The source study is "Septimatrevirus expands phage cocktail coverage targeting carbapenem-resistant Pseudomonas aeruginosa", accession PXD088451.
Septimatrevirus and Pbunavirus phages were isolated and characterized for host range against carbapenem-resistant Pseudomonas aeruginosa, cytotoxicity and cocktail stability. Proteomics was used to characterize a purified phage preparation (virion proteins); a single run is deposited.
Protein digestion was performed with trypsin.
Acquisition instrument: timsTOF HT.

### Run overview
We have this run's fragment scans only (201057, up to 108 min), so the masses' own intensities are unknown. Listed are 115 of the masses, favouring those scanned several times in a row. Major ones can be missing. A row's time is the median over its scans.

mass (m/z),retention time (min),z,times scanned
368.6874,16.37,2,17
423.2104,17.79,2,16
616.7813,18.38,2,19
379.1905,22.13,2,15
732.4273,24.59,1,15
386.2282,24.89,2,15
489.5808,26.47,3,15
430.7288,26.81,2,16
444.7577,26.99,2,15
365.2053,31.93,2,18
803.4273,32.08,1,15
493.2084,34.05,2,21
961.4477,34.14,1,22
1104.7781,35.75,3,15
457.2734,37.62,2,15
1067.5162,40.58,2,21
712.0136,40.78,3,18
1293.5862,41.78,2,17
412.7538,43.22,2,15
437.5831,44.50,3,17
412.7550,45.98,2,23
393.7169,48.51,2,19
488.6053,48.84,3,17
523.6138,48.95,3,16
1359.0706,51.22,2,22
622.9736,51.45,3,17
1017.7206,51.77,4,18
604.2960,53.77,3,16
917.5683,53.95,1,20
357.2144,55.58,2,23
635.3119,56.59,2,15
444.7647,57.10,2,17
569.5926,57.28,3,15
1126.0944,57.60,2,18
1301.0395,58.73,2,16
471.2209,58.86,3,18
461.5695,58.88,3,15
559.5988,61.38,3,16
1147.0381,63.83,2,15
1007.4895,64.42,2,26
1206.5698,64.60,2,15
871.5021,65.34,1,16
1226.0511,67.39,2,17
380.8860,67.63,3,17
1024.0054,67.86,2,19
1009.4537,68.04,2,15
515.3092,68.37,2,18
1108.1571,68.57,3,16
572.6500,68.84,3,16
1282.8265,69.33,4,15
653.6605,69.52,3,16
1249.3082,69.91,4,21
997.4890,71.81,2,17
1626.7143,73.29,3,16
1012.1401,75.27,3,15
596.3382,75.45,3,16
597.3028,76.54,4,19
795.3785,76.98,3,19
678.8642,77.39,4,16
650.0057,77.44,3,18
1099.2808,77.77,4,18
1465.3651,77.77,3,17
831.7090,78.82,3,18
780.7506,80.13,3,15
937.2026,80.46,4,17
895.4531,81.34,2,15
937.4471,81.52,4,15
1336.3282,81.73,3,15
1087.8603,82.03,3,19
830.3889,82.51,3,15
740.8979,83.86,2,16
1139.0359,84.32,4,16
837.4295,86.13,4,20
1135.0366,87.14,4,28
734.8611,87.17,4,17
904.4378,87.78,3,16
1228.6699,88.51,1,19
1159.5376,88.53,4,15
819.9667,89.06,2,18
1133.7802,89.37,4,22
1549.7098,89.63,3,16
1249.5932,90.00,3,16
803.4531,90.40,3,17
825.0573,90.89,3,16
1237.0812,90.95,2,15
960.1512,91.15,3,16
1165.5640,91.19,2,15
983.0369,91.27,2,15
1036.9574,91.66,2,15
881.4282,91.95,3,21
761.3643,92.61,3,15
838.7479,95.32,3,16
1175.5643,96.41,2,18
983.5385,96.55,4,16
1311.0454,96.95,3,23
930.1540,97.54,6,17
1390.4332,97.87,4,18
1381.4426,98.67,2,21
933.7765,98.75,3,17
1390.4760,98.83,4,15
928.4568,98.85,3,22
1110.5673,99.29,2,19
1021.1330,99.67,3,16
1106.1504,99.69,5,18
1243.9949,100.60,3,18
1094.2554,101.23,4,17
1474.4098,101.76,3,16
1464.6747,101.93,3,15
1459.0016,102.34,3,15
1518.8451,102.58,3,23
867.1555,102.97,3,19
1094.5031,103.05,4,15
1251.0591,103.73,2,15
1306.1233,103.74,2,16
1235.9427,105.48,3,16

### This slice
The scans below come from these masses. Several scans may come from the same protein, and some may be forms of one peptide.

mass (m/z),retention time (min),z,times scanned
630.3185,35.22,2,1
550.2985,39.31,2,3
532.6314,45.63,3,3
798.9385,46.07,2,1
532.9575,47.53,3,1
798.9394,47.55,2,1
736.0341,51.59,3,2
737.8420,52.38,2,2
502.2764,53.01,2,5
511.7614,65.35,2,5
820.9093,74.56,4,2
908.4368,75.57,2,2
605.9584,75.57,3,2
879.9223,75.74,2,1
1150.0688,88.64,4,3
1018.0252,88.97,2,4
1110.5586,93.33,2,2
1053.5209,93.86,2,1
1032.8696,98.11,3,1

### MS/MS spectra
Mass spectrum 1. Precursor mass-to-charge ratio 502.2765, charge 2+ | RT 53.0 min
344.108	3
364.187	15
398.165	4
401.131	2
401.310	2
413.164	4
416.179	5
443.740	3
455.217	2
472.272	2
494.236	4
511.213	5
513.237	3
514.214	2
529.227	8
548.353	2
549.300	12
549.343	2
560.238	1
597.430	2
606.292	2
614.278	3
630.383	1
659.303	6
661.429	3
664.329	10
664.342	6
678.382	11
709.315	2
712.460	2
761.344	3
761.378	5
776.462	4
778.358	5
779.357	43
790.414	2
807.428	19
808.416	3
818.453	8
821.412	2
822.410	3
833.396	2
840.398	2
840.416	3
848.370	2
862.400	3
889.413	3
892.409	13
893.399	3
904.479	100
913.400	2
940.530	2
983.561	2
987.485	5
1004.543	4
Peptide: VPEEVFGVK (uncertain, 50%)
Labelled peaks: 904.479 [y8] | 807.428 [y7] | 678.382 [y6] | 659.303 [int PEEVFG] | 443.740 [y8-H2O(2+)] | 455.217 [b4] | 549.343 [y5]

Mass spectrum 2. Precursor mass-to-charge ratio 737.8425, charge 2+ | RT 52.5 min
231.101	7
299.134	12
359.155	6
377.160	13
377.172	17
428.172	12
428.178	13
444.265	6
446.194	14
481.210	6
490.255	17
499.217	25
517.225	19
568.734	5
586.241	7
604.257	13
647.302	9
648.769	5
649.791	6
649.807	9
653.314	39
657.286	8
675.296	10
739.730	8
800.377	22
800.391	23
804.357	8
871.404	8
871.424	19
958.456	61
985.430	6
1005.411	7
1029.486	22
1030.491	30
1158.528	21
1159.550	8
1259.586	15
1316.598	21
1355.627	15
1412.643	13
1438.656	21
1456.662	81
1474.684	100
Peptide: TGGTEASAFYIDDK (secure, 99%)
Labelled peaks: 958.456 [y8] | 653.314 [y5] | 499.217 [b6-H2O] | 1029.486 [y9] | 800.377 [y6] | 1158.528 [y10] | 1316.598 [y12] | 871.424 [y7] | 517.225 [b6] | 377.172 [y3] | 490.255 [y4] | 1355.627 [y13-H2O] | 1259.586 [y11] | 446.194 [b5] | 604.257 [b7] | 428.178 [b5-H2O] | 299.134 [b4-H2O] | 675.296 [b8] | 647.302 [a8] | 657.286 [b8-H2O] | 804.357 [b9-H2O] | 586.241 [b7-H2O] | 649.791 [y12-H2O(2+)] | 985.430 [b10] | 359.155 [y3-H2O]

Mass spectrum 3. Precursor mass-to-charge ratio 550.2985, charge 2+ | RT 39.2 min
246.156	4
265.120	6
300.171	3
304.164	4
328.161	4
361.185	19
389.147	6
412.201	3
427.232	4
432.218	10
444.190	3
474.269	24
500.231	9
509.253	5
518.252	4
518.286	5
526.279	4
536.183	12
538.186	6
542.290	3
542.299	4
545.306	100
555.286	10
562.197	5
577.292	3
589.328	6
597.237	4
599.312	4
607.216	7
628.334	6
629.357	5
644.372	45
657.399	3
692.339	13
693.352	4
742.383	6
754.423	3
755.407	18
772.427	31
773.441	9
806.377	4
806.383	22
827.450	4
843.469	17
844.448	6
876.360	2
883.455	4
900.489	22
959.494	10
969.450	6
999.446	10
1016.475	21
Peptide: GAAGAQVIADAR (secure, 99%)
Labelled peaks: 545.306 [y5] | 644.372 [y6] | 772.427 [y7] | 900.489 [y9] | 361.185 [y3] | 755.407 [y7-NH3] | 843.469 [y8] | 432.218 [y4] | 555.286 [b7] | 246.156 [y2] | 883.455 [y9-NH3] | 328.161 [b5] | 754.423 [y7-H2O]

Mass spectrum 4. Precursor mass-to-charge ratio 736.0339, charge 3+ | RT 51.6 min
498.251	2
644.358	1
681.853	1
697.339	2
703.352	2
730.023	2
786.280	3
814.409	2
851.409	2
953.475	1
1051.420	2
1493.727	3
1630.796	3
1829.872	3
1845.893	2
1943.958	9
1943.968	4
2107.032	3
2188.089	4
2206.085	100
Peptide: VYLEAHTPLNDHGDPSVVDK (probable, 90%)
Labelled peaks: 2206.085 [precursor] | 1943.958 [y18] | 2107.032 [y19] | 1630.796 [y15] | 1493.727 [y14] | 1845.893 [b17] | 851.409 [y16(2+)] | 814.409 [b7] | 730.023 [precursor-H2O(3+)] | 644.358 [y6] | 953.475 [y9]

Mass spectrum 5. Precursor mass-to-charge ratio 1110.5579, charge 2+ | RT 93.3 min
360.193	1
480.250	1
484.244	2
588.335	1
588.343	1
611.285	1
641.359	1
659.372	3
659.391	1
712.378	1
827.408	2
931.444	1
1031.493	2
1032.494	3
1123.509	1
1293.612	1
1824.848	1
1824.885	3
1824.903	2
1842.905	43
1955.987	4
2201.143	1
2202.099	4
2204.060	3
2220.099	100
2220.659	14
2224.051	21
Peptide: YTIPLASDQSLGFDFNIYR (probable, 90%)
Labelled peaks: 2220.099 [precursor] | 1842.905 [y16] | 1955.987 [y17] | 1824.885 [y16-H2O] | 1032.494 [y8 iso1] | 659.372 [b6] | 827.408 [y6] | 1031.493 [y8] | 484.244 [int PLASD] | 641.359 [b6-H2O] | 360.193 [b3-H2O] | 588.343 [b5] | 712.378 [y5]

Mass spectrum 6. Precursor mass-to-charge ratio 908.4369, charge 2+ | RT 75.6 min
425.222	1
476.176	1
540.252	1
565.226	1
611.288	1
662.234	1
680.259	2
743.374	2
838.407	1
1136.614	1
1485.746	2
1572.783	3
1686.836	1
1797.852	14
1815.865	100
Peptide: ENSYADIK[Carbamidomethyl]NLADFMK (favoured, 75%)
Labelled peaks: 1815.865 [precursor] | 1572.783 [y13] | 680.259 [b6] | 1485.746 [y12] | 743.374 [y12(2+)] | 838.407 [y7] | 565.226 [b5] | 476.176 [b4-H2O] | 611.288 [y5] | 662.234 [b6-H2O] | 1686.836 [y14] | 425.222 [y3] | 540.252 [y4] | 1136.614 [y9]

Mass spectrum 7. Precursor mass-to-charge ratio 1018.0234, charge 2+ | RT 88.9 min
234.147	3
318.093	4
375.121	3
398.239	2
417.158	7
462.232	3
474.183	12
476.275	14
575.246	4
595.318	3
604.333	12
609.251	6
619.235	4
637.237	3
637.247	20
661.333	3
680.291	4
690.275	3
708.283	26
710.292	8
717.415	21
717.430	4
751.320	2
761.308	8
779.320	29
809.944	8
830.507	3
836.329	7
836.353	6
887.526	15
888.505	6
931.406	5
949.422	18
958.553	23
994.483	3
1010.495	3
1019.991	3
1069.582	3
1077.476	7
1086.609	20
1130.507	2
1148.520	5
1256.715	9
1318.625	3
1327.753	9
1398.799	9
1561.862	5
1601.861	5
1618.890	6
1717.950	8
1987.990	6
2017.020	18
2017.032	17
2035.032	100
Peptide: DSDVGYAAGLQAGILQELSK (secure, 99%)
Labelled peaks: 2035.032 [precursor] | 779.320 [b8] | 708.283 [b7] | 958.553 [y9] | 717.415 [y6] | 1086.609 [y10] | 637.247 [b6] | 949.422 [b10] | 887.526 [y8] | 476.275 [y4] | 604.333 [y5] | 474.183 [b5] | 1398.799 [y14] | 1256.715 [y12] | 1327.753 [y13] | 809.944 [y16(2+)] | 1717.950 [y17] | 761.308 [b8-H2O] | 417.158 [b4] | 1077.476 [b11] | 1618.890 [y16] | 836.353 [b9] | 609.251 [a6] | 1148.520 [b12] | 931.406 [b10-H2O] | 1601.861 [y16-NH3] | 1561.862 [y15] | 318.093 [b3] | 680.291 [a7] | 619.235 [b6-H2O] | 690.275 [b7-H2O] | 1069.582 [y10-NH3] | 234.147 [y2] | 830.507 [y7] | 1318.625 [b14] | 1130.507 [b12-H2O]

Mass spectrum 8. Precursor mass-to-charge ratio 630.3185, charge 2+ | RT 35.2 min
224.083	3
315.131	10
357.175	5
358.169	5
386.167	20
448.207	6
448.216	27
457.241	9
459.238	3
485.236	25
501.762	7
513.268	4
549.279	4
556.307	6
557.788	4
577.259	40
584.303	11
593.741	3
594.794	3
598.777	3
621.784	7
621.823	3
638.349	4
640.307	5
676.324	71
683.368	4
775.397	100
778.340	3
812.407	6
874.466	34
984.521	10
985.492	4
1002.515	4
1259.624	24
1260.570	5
Peptide: AGEQVVVEGTDR (secure, 99%)
Labelled peaks: 775.397 [y7] | 676.324 [y6] | 577.259 [y5] | 874.466 [y8] | 448.216 [y4] | 485.236 [b5] | 1259.624 [precursor] | 386.167 [b4] | 584.303 [b6] | 984.521 [y9-H2O] | 315.131 [int GEQ] | 457.241 [a5] | 501.762 [y9(2+)] | 812.407 [b8] | 556.307 [a6] | 358.169 [a4] | 357.175 [int EQV] | 985.492 [y9-NH3] | 1002.515 [y9] | 683.368 [b7] | 594.794 [y11(2+)]

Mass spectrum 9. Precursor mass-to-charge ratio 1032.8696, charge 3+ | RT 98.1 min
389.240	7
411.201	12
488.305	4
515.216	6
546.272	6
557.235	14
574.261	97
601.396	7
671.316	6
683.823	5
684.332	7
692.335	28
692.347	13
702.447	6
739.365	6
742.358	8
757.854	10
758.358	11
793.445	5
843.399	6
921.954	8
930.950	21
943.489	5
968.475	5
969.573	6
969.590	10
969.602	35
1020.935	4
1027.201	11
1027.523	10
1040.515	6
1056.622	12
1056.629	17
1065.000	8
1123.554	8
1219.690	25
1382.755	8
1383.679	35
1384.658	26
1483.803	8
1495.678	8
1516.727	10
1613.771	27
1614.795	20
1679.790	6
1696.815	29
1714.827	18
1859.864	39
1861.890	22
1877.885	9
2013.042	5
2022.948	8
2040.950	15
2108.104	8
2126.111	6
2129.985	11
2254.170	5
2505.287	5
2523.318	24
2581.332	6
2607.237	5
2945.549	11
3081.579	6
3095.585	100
Peptide: QNPAYPATQLNNAMVTYYSPVATLVELK (secure, 98%)
Labelled peaks: 574.261 [b5] | 1859.864 [b17-H2O] | 969.602 [y9] | 1383.679 [b13] | 1696.815 [b16-H2O] | 1613.771 [b15] | 1219.690 [y11] | 2523.318 [y23] | 1714.827 [b16] | 1056.629 [y10] | 2040.950 [b18] | 557.235 [b5-NH3] | 411.201 [b4] | 1027.201 [precursor-NH3(3+)] | 1877.885 [b17] | 1382.755 [y12] | 2022.948 [b18-H2O] | 2108.104 [y19-H2O] | 742.358 [b7] | 1483.803 [y13] | 601.396 [y5] | 389.240 [y3] | 515.216 [int TYYS] | 702.447 [y6] | 2126.111 [y19] | 843.399 [b8] | 671.316 [b6] | 2013.042 [y18] | 2254.170 [y20] | 2505.287 [y23-H2O] | 488.305 [y4]

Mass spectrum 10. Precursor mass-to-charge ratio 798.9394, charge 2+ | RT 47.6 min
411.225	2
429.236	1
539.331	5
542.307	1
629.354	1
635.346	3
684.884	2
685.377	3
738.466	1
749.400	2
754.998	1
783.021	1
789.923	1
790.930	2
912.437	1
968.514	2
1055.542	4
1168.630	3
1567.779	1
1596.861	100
Peptide: VEVTISN[Deamidated]DAKPVAPR (probable, 95%)
Labelled peaks: 1596.861 [precursor] | 539.331 [y5] | 1055.542 [y10] | 635.346 [y12(2+)] | 1168.630 [y11] | 684.884 [y13(2+)] | 411.225 [b4-H2O] | 968.514 [y9] | 749.400 [y14(2+)] | 429.236 [b4] | 629.354 [b6] | 738.466 [y7] | 789.923 [precursor-H2O(2+)] | 912.437 [b9-H2O]

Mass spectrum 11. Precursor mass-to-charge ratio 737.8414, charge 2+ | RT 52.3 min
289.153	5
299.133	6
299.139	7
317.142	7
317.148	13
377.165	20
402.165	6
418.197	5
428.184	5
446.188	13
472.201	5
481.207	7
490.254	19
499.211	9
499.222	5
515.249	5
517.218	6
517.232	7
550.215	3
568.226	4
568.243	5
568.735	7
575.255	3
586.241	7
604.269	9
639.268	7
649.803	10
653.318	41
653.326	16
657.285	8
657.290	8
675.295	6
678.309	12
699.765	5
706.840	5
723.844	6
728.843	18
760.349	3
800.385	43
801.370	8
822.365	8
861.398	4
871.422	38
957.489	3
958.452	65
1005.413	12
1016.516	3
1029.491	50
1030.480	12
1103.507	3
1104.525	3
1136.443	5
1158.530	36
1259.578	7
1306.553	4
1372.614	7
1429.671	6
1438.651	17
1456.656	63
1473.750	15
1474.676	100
The same precursor as scan 2 and at about the same time. The peaks in common include scan 2's y4, y5, y6, y7, y8, y9, y10 and y11.
Peptide: TGGTEASAFYIDDK (secure, 99%)
Labelled peaks: 1474.676 [precursor] | 958.452 [y8] | 1029.491 [y9] | 800.385 [y6] | 653.318 [y5] | 871.422 [y7] | 1158.530 [y10] | 377.165 [y3] | 490.254 [y4] | 728.843 [precursor-H2O(2+)] | 317.148 [b4] | 446.188 [b5] | 678.309 [y13-H2O(2+)] | 649.803 [y12-H2O(2+)] | 499.211 [b6-H2O] | 604.269 [b7] | 822.365 [b9] | 657.285 [b8-H2O] | 517.232 [b6] | 586.241 [b7-H2O] | 1259.578 [y11] | 675.295 [b8] | 299.133 [b4-H2O] | 515.249 [y9(2+)] | 418.197 [a5] | 289.153 [a4] | 428.184 [b5-H2O]

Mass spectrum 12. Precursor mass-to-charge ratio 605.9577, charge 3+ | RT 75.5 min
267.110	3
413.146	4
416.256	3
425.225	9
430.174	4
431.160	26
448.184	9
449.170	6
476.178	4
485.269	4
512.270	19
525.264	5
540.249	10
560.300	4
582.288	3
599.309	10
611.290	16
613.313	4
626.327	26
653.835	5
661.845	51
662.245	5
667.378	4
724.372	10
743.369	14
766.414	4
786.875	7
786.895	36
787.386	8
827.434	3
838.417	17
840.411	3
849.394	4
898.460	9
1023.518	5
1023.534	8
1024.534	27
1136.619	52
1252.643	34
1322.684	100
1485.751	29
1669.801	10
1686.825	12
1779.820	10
Peptide: ENSYADIK[Carbamidomethyl]NLADFMK (probable, 90%)
Labelled peaks: 1322.684 [y11] | 1136.619 [y9] | 661.845 [y11(2+)] | 786.895 [y13(2+)] | 1485.751 [y12] | 626.327 [y10(2+)] | 512.270 [y8(2+)] | 838.417 [y7] | 611.290 [y5] | 1686.825 [y14] | 724.372 [y6] | 1669.801 [y14-NH3] | 540.249 [y4] | 425.225 [y3] | 1023.534 [y8] | 662.245 [b6-H2O] | 476.178 [b4-H2O] | 560.300 [y9-NH3(2+)]

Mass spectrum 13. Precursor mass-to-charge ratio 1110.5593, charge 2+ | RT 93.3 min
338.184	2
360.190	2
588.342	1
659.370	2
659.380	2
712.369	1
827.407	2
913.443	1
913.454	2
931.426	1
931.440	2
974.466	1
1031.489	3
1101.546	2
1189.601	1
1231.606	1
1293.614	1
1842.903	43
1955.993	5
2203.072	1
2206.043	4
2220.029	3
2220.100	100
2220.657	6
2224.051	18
The same precursor as scan 5 and at about the same time. Shared peaks include that scan's b5, b6, y5, y6, y8, y16 and y17.
Peptide: YTIPLASDQSLGFDFNIYR (secure, 99%)
Labelled peaks: 2220.100 [precursor] | 1842.903 [y16] | 1955.993 [y17] | 1031.489 [y8] | 360.190 [b3-H2O] | 659.380 [b6] | 338.184 [y2] | 1101.546 [precursor-H2O(2+)] | 827.407 [y6] | 712.369 [y5] | 1231.606 [y10] | 913.443 [y16-NH3(2+)] | 588.342 [b5] | 1189.601 [b11] | 974.466 [y7]

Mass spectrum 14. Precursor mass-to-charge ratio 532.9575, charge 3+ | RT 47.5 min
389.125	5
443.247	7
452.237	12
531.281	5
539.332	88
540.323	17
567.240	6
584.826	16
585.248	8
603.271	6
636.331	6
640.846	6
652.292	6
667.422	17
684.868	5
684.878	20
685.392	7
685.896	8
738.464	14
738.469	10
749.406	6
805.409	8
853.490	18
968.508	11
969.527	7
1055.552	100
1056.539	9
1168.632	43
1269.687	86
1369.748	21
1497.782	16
Same neutral mass as scan 10, at another charge and at about the same time. The peaks in common include that scan's y5, y7, y9, y10, y11, y13(2+) and y14(2+).
Peptide: VEVTISN[Deamidated]DAKPVAPR (secure, 98%)
Labelled peaks: 1055.552 [y10] | 539.332 [y5] | 1269.687 [y12] | 1168.632 [y11] | 684.878 [y13(2+)] | 853.490 [y8] | 667.422 [y6] | 584.826 [y11(2+)] | 1497.782 [y14] | 738.464 [y7] | 968.508 [y9] | 443.247 [int EVTI] | 749.406 [y14(2+)]

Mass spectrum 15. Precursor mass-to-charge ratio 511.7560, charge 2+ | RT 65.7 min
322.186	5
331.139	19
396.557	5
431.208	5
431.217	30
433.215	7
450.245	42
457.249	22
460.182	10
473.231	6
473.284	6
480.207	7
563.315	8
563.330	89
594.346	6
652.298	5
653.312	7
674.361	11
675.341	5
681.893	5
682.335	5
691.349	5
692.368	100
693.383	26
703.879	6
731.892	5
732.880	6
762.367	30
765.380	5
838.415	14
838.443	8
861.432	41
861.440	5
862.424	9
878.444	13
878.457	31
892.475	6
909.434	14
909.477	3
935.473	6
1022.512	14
Peptide: SGWELQFR (secure, 99%)
Labelled peaks: 692.368 [y5] | 563.330 [y4] | 450.245 [y3] | 861.432 [y6-NH3] | 878.457 [y6] | 431.217 [y6-NH3(2+)] | 331.139 [b3] | 674.361 [y5-H2O] | 460.182 [b4] | 433.215 [y3-NH3] | 935.473 [y7] | 675.341 [y5-NH3] | 322.186 [y2]

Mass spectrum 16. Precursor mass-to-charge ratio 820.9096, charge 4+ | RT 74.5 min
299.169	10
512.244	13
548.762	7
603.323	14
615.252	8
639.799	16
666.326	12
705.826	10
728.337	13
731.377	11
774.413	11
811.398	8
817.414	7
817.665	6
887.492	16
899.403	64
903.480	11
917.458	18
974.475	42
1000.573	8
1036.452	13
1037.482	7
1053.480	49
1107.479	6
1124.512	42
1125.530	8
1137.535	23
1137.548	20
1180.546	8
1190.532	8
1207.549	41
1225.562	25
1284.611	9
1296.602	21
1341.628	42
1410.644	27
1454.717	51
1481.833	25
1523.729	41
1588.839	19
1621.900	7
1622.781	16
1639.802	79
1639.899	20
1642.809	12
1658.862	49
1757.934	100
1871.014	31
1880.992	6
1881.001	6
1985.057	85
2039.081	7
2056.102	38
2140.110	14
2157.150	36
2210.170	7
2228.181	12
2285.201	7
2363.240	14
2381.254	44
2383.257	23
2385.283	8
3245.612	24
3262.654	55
Peptide: DYQHALGNPGATANIVANTEIQVGEDKIDVK (probable, 90%)
Labelled peaks: 1757.934 [y16] | 1985.057 [y18] | 899.403 [b8] | 1053.480 [b10] | 1658.862 [y15] | 1124.512 [b11] | 1207.549 [b12-H2O] | 1523.729 [b15] | 2056.102 [y19] | 2157.150 [y20] | 1871.014 [y17] | 1410.644 [b14] | 1225.562 [b12] | 1296.602 [b13] | 639.799 [b13-H2O(2+)] | 2140.110 [y20-NH3] | 1036.452 [b10-NH3] | 512.244 [int PGATAN] | 728.337 [b6] | 2228.181 [y21] | 903.480 [y8] | 705.826 [b14(2+)] | 615.252 [b5] | 2285.201 [y22] | 2039.081 [y19-NH3] | 2210.170 [y21-H2O] | 1107.479 [b11-NH3]
Likely interfering peptide: NAIGFYGWQSGLGNR, 2+, precursor 820.41. Ions: 299.169 [b3] | 603.323 [y6] | 666.326 [b6] | 731.377 [y7] | 917.458 [y8] | 1037.482 [b9] | 1137.548 [y10] | 1284.611 [y11] | 1341.628 [y12] | 1454.717 [y13]

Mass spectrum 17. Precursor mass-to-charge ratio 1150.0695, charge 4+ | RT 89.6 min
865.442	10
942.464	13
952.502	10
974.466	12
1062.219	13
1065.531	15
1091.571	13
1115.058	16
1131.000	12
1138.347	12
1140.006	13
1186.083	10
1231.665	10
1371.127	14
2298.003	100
Peptide: no peptide assigned

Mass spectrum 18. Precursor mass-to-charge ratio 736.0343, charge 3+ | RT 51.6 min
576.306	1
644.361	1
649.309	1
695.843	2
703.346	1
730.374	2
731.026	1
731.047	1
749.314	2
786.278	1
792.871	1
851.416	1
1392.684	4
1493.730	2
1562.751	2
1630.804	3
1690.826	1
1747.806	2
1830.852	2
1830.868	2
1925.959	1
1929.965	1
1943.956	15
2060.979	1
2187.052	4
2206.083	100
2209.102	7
Same precursor as scan 4 and at about the same time. Recurring here: scan 4's y6, y14, y15, y16(2+) and y18.
Peptide: VYLEAHTPLNDHGDPSVVDK (probable, 90%)
Labelled peaks: 2206.083 [precursor] | 1943.956 [y18] | 1392.684 [y13] | 1630.804 [y15] | 1493.730 [y14] | 695.843 [b12(2+)] | 1830.868 [y17] | 851.416 [y16(2+)] | 644.361 [y6] | 576.306 [b5] | 1925.959 [y18-H2O]

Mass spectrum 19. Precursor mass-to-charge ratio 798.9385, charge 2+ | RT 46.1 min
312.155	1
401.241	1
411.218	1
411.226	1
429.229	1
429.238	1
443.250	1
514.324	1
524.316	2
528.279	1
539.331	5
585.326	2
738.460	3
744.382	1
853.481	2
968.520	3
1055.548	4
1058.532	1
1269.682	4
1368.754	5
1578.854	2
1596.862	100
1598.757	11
Same precursor as scan 10. Recurring here: that scan's b4, y5, y7, y9 and y10.
Peptide: VEVTISN[Deamidated]DAKPVAPR (secure, 99%)
Labelled peaks: 1596.862 [precursor] | 539.331 [y5] | 1368.754 [y13] | 1055.548 [y10] | 1269.682 [y12] | 968.520 [y9] | 738.460 [y7] | 853.481 [y8] | 524.316 [b5-H2O] | 443.250 [int EVTI] | 1058.532 [b10] | 411.226 [b4-H2O] | 528.279 [y10(2+)] | 744.382 [b7] | 401.241 [a4] | 429.238 [b4]

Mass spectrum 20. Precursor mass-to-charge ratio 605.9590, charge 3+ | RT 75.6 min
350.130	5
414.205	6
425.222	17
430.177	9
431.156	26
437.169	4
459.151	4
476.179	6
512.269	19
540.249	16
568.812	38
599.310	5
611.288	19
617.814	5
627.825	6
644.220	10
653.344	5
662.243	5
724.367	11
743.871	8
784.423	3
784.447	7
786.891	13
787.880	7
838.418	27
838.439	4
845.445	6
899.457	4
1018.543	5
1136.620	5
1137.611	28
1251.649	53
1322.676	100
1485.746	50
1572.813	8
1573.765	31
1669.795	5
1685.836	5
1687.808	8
Same precursor as scan 12 and at about the same time. Shared peaks include scan 12's y5, y6, y7, y8(2+), y9, y11, y12 and y13(2+).
Peptide: ENSYADIK[Carbamidomethyl]NLADFMK (probable, 90%)
Labelled peaks: 1322.676 [y11] | 1251.649 [y10] | 1485.746 [y12] | 568.812 [y9(2+)] | 838.418 [y7] | 512.269 [y8(2+)] | 611.288 [y5] | 425.222 [y3] | 540.249 [y4] | 786.891 [y13(2+)] | 724.367 [y6] | 476.179 [b4-H2O] | 1669.795 [y14-NH3] | 1136.620 [y9] | 662.243 [b6-H2O] | 617.814 [y10-NH3(2+)] | 437.169 [int SYAD]

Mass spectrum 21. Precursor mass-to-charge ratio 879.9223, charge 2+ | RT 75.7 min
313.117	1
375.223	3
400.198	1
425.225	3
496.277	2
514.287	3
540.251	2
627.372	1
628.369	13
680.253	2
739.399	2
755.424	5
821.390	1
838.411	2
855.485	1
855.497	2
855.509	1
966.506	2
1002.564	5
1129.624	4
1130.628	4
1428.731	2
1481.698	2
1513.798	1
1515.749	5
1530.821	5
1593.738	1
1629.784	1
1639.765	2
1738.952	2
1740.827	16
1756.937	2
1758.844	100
Relative to scan 12, this peptide measures about 57.02 Da lighter. The peaks in common include scan 12's y3, y4 and y7. Moved by the same mass: scan 12's y8 to 966.506, y12 to 1428.731, y14 to 1629.784.
Peptide: ENSYADIKNLADFMK (probable, 90%)
Labelled peaks: 1758.844 [precursor] | 1515.749 [y13] | 425.225 [y3] | 966.506 [y8] | 680.253 [b6] | 838.411 [y7] | 1428.731 [y12] | 1481.698 [b13] | 540.251 [y4] | 821.390 [y7-NH3] | 313.117 [b3-H2O] | 1629.784 [y14]
Likely interfering peptide: IITEGLQFVQPGVEVK, 2+, precursor 879.00. Ions: 375.223 [y3] | 514.287 [b5] | 627.372 [b6] | 628.369 [y6] | 855.497 [y8] | 1002.564 [y9] | 1129.624 [b10] | 1130.628 [y10] | 1530.821 [y14]

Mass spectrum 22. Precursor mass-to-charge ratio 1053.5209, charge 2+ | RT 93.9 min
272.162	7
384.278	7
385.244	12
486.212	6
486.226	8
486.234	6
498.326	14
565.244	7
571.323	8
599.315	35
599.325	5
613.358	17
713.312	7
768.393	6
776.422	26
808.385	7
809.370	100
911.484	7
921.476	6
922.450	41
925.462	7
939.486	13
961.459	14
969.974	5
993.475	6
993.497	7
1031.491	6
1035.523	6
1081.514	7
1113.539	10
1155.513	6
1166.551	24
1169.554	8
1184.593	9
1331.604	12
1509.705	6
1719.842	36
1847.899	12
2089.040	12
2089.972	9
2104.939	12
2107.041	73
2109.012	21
Peptide: ALSLLDYYSSALPFSSDEK (secure, 99%)
Labelled peaks: 809.370 [y7] | 922.450 [y8] | 776.422 [b7] | 1166.551 [b11-H2O] | 613.358 [b6] | 498.326 [b5] | 961.459 [y17(2+)] | 939.486 [b8] | 385.244 [b4] | 1113.539 [b10] | 1184.593 [b11] | 565.244 [y5] | 993.497 [y9] | 272.162 [b3] | 911.484 [a8] | 921.476 [b8-H2O]

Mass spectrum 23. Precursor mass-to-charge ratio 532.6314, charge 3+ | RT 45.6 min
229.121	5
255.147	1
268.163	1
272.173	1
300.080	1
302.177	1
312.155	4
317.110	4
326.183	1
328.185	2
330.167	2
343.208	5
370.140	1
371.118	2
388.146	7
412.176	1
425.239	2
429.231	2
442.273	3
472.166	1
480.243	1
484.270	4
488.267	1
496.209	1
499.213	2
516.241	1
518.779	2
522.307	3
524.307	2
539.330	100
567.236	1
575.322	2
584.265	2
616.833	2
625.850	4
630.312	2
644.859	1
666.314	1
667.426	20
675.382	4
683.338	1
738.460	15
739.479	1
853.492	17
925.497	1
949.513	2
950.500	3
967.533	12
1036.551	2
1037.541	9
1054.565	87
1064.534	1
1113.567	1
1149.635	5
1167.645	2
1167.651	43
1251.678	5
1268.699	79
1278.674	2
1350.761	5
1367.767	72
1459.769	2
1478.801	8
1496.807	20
Relative to scan 14, this peptide measures about 0.98 Da lighter. Recurring here: that scan's y5, y6, y7 and y8. Shifted by that mass: scan 14's y9 to 967.533, y10 to 1054.565, y11 to 1167.651, y12 to 1268.699, y14 to 1496.807.
Peptide: VEVTISNDAKPVAPR (secure, 99%)
Labelled peaks: 539.330 [y5] | 1054.565 [y10] | 1268.699 [y12] | 1367.767 [y13] | 1167.651 [y11] | 1496.807 [y14] | 667.426 [y6] | 853.492 [y8] | 738.460 [y7] | 967.533 [y9] | 1037.541 [y10-NH3] | 1478.801 [y14-H2O] | 388.146 [int SNDA] | 229.121 [b2] | 343.208 [y3] | 1251.678 [y12-NH3] | 1149.635 [y11-H2O] | 625.850 [y12-H2O(2+)] | 484.270 [y9(2+)] | 317.110 [int SND] | 312.155 [int EVT-H2O] | 675.382 [y13-H2O(2+)] | 950.500 [y9-NH3] | 522.307 [y5-NH3] | 442.273 [y4] | 429.231 [b4] | 949.513 [y9-H2O] | 575.322 [y11-H2O(2+)] | 330.167 [int EVT] | 1036.551 [y10-H2O] | 518.779 [y10-H2O(2+)] | 328.185 [b3] | 524.307 [b5-H2O] | 272.173 [y2] | 255.147 [y2-NH3] | 326.183 [y3-NH3]

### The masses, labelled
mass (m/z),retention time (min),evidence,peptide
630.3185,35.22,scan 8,AGEQVVVEGTDR
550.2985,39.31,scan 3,GAAGAQVIADAR
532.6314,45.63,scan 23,VEVTISNDAKPVAPR
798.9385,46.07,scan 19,VEVTISN[Deamidated]DAKPVAPR
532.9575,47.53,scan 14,VEVTISN[Deamidated]DAKPVAPR
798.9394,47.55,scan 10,VEVTISN[Deamidated]DAKPVAPR
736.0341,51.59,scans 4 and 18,VYLEAHTPLNDHGDPSVVDK
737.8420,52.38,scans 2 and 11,TGGTEASAFYIDDK
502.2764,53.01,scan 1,VPEEVFGVK (uncertain)
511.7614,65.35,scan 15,SGWELQFR
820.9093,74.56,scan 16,DYQHALGNPGATANIVANTEIQVGEDKIDVK
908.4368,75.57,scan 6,ENSYADIK[Carbamidomethyl]NLADFMK (uncertain)
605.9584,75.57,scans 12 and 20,ENSYADIK[Carbamidomethyl]NLADFMK
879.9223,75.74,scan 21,ENSYADIKNLADFMK
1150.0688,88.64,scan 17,unknown
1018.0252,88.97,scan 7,DSDVGYAAGLQAGILQELSK
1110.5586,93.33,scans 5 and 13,YTIPLASDQSLGFDFNIYR
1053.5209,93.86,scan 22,ALSLLDYYSSALPFSSDEK
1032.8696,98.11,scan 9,QNPAYPATQLNNAMVTYYSPVATLVELK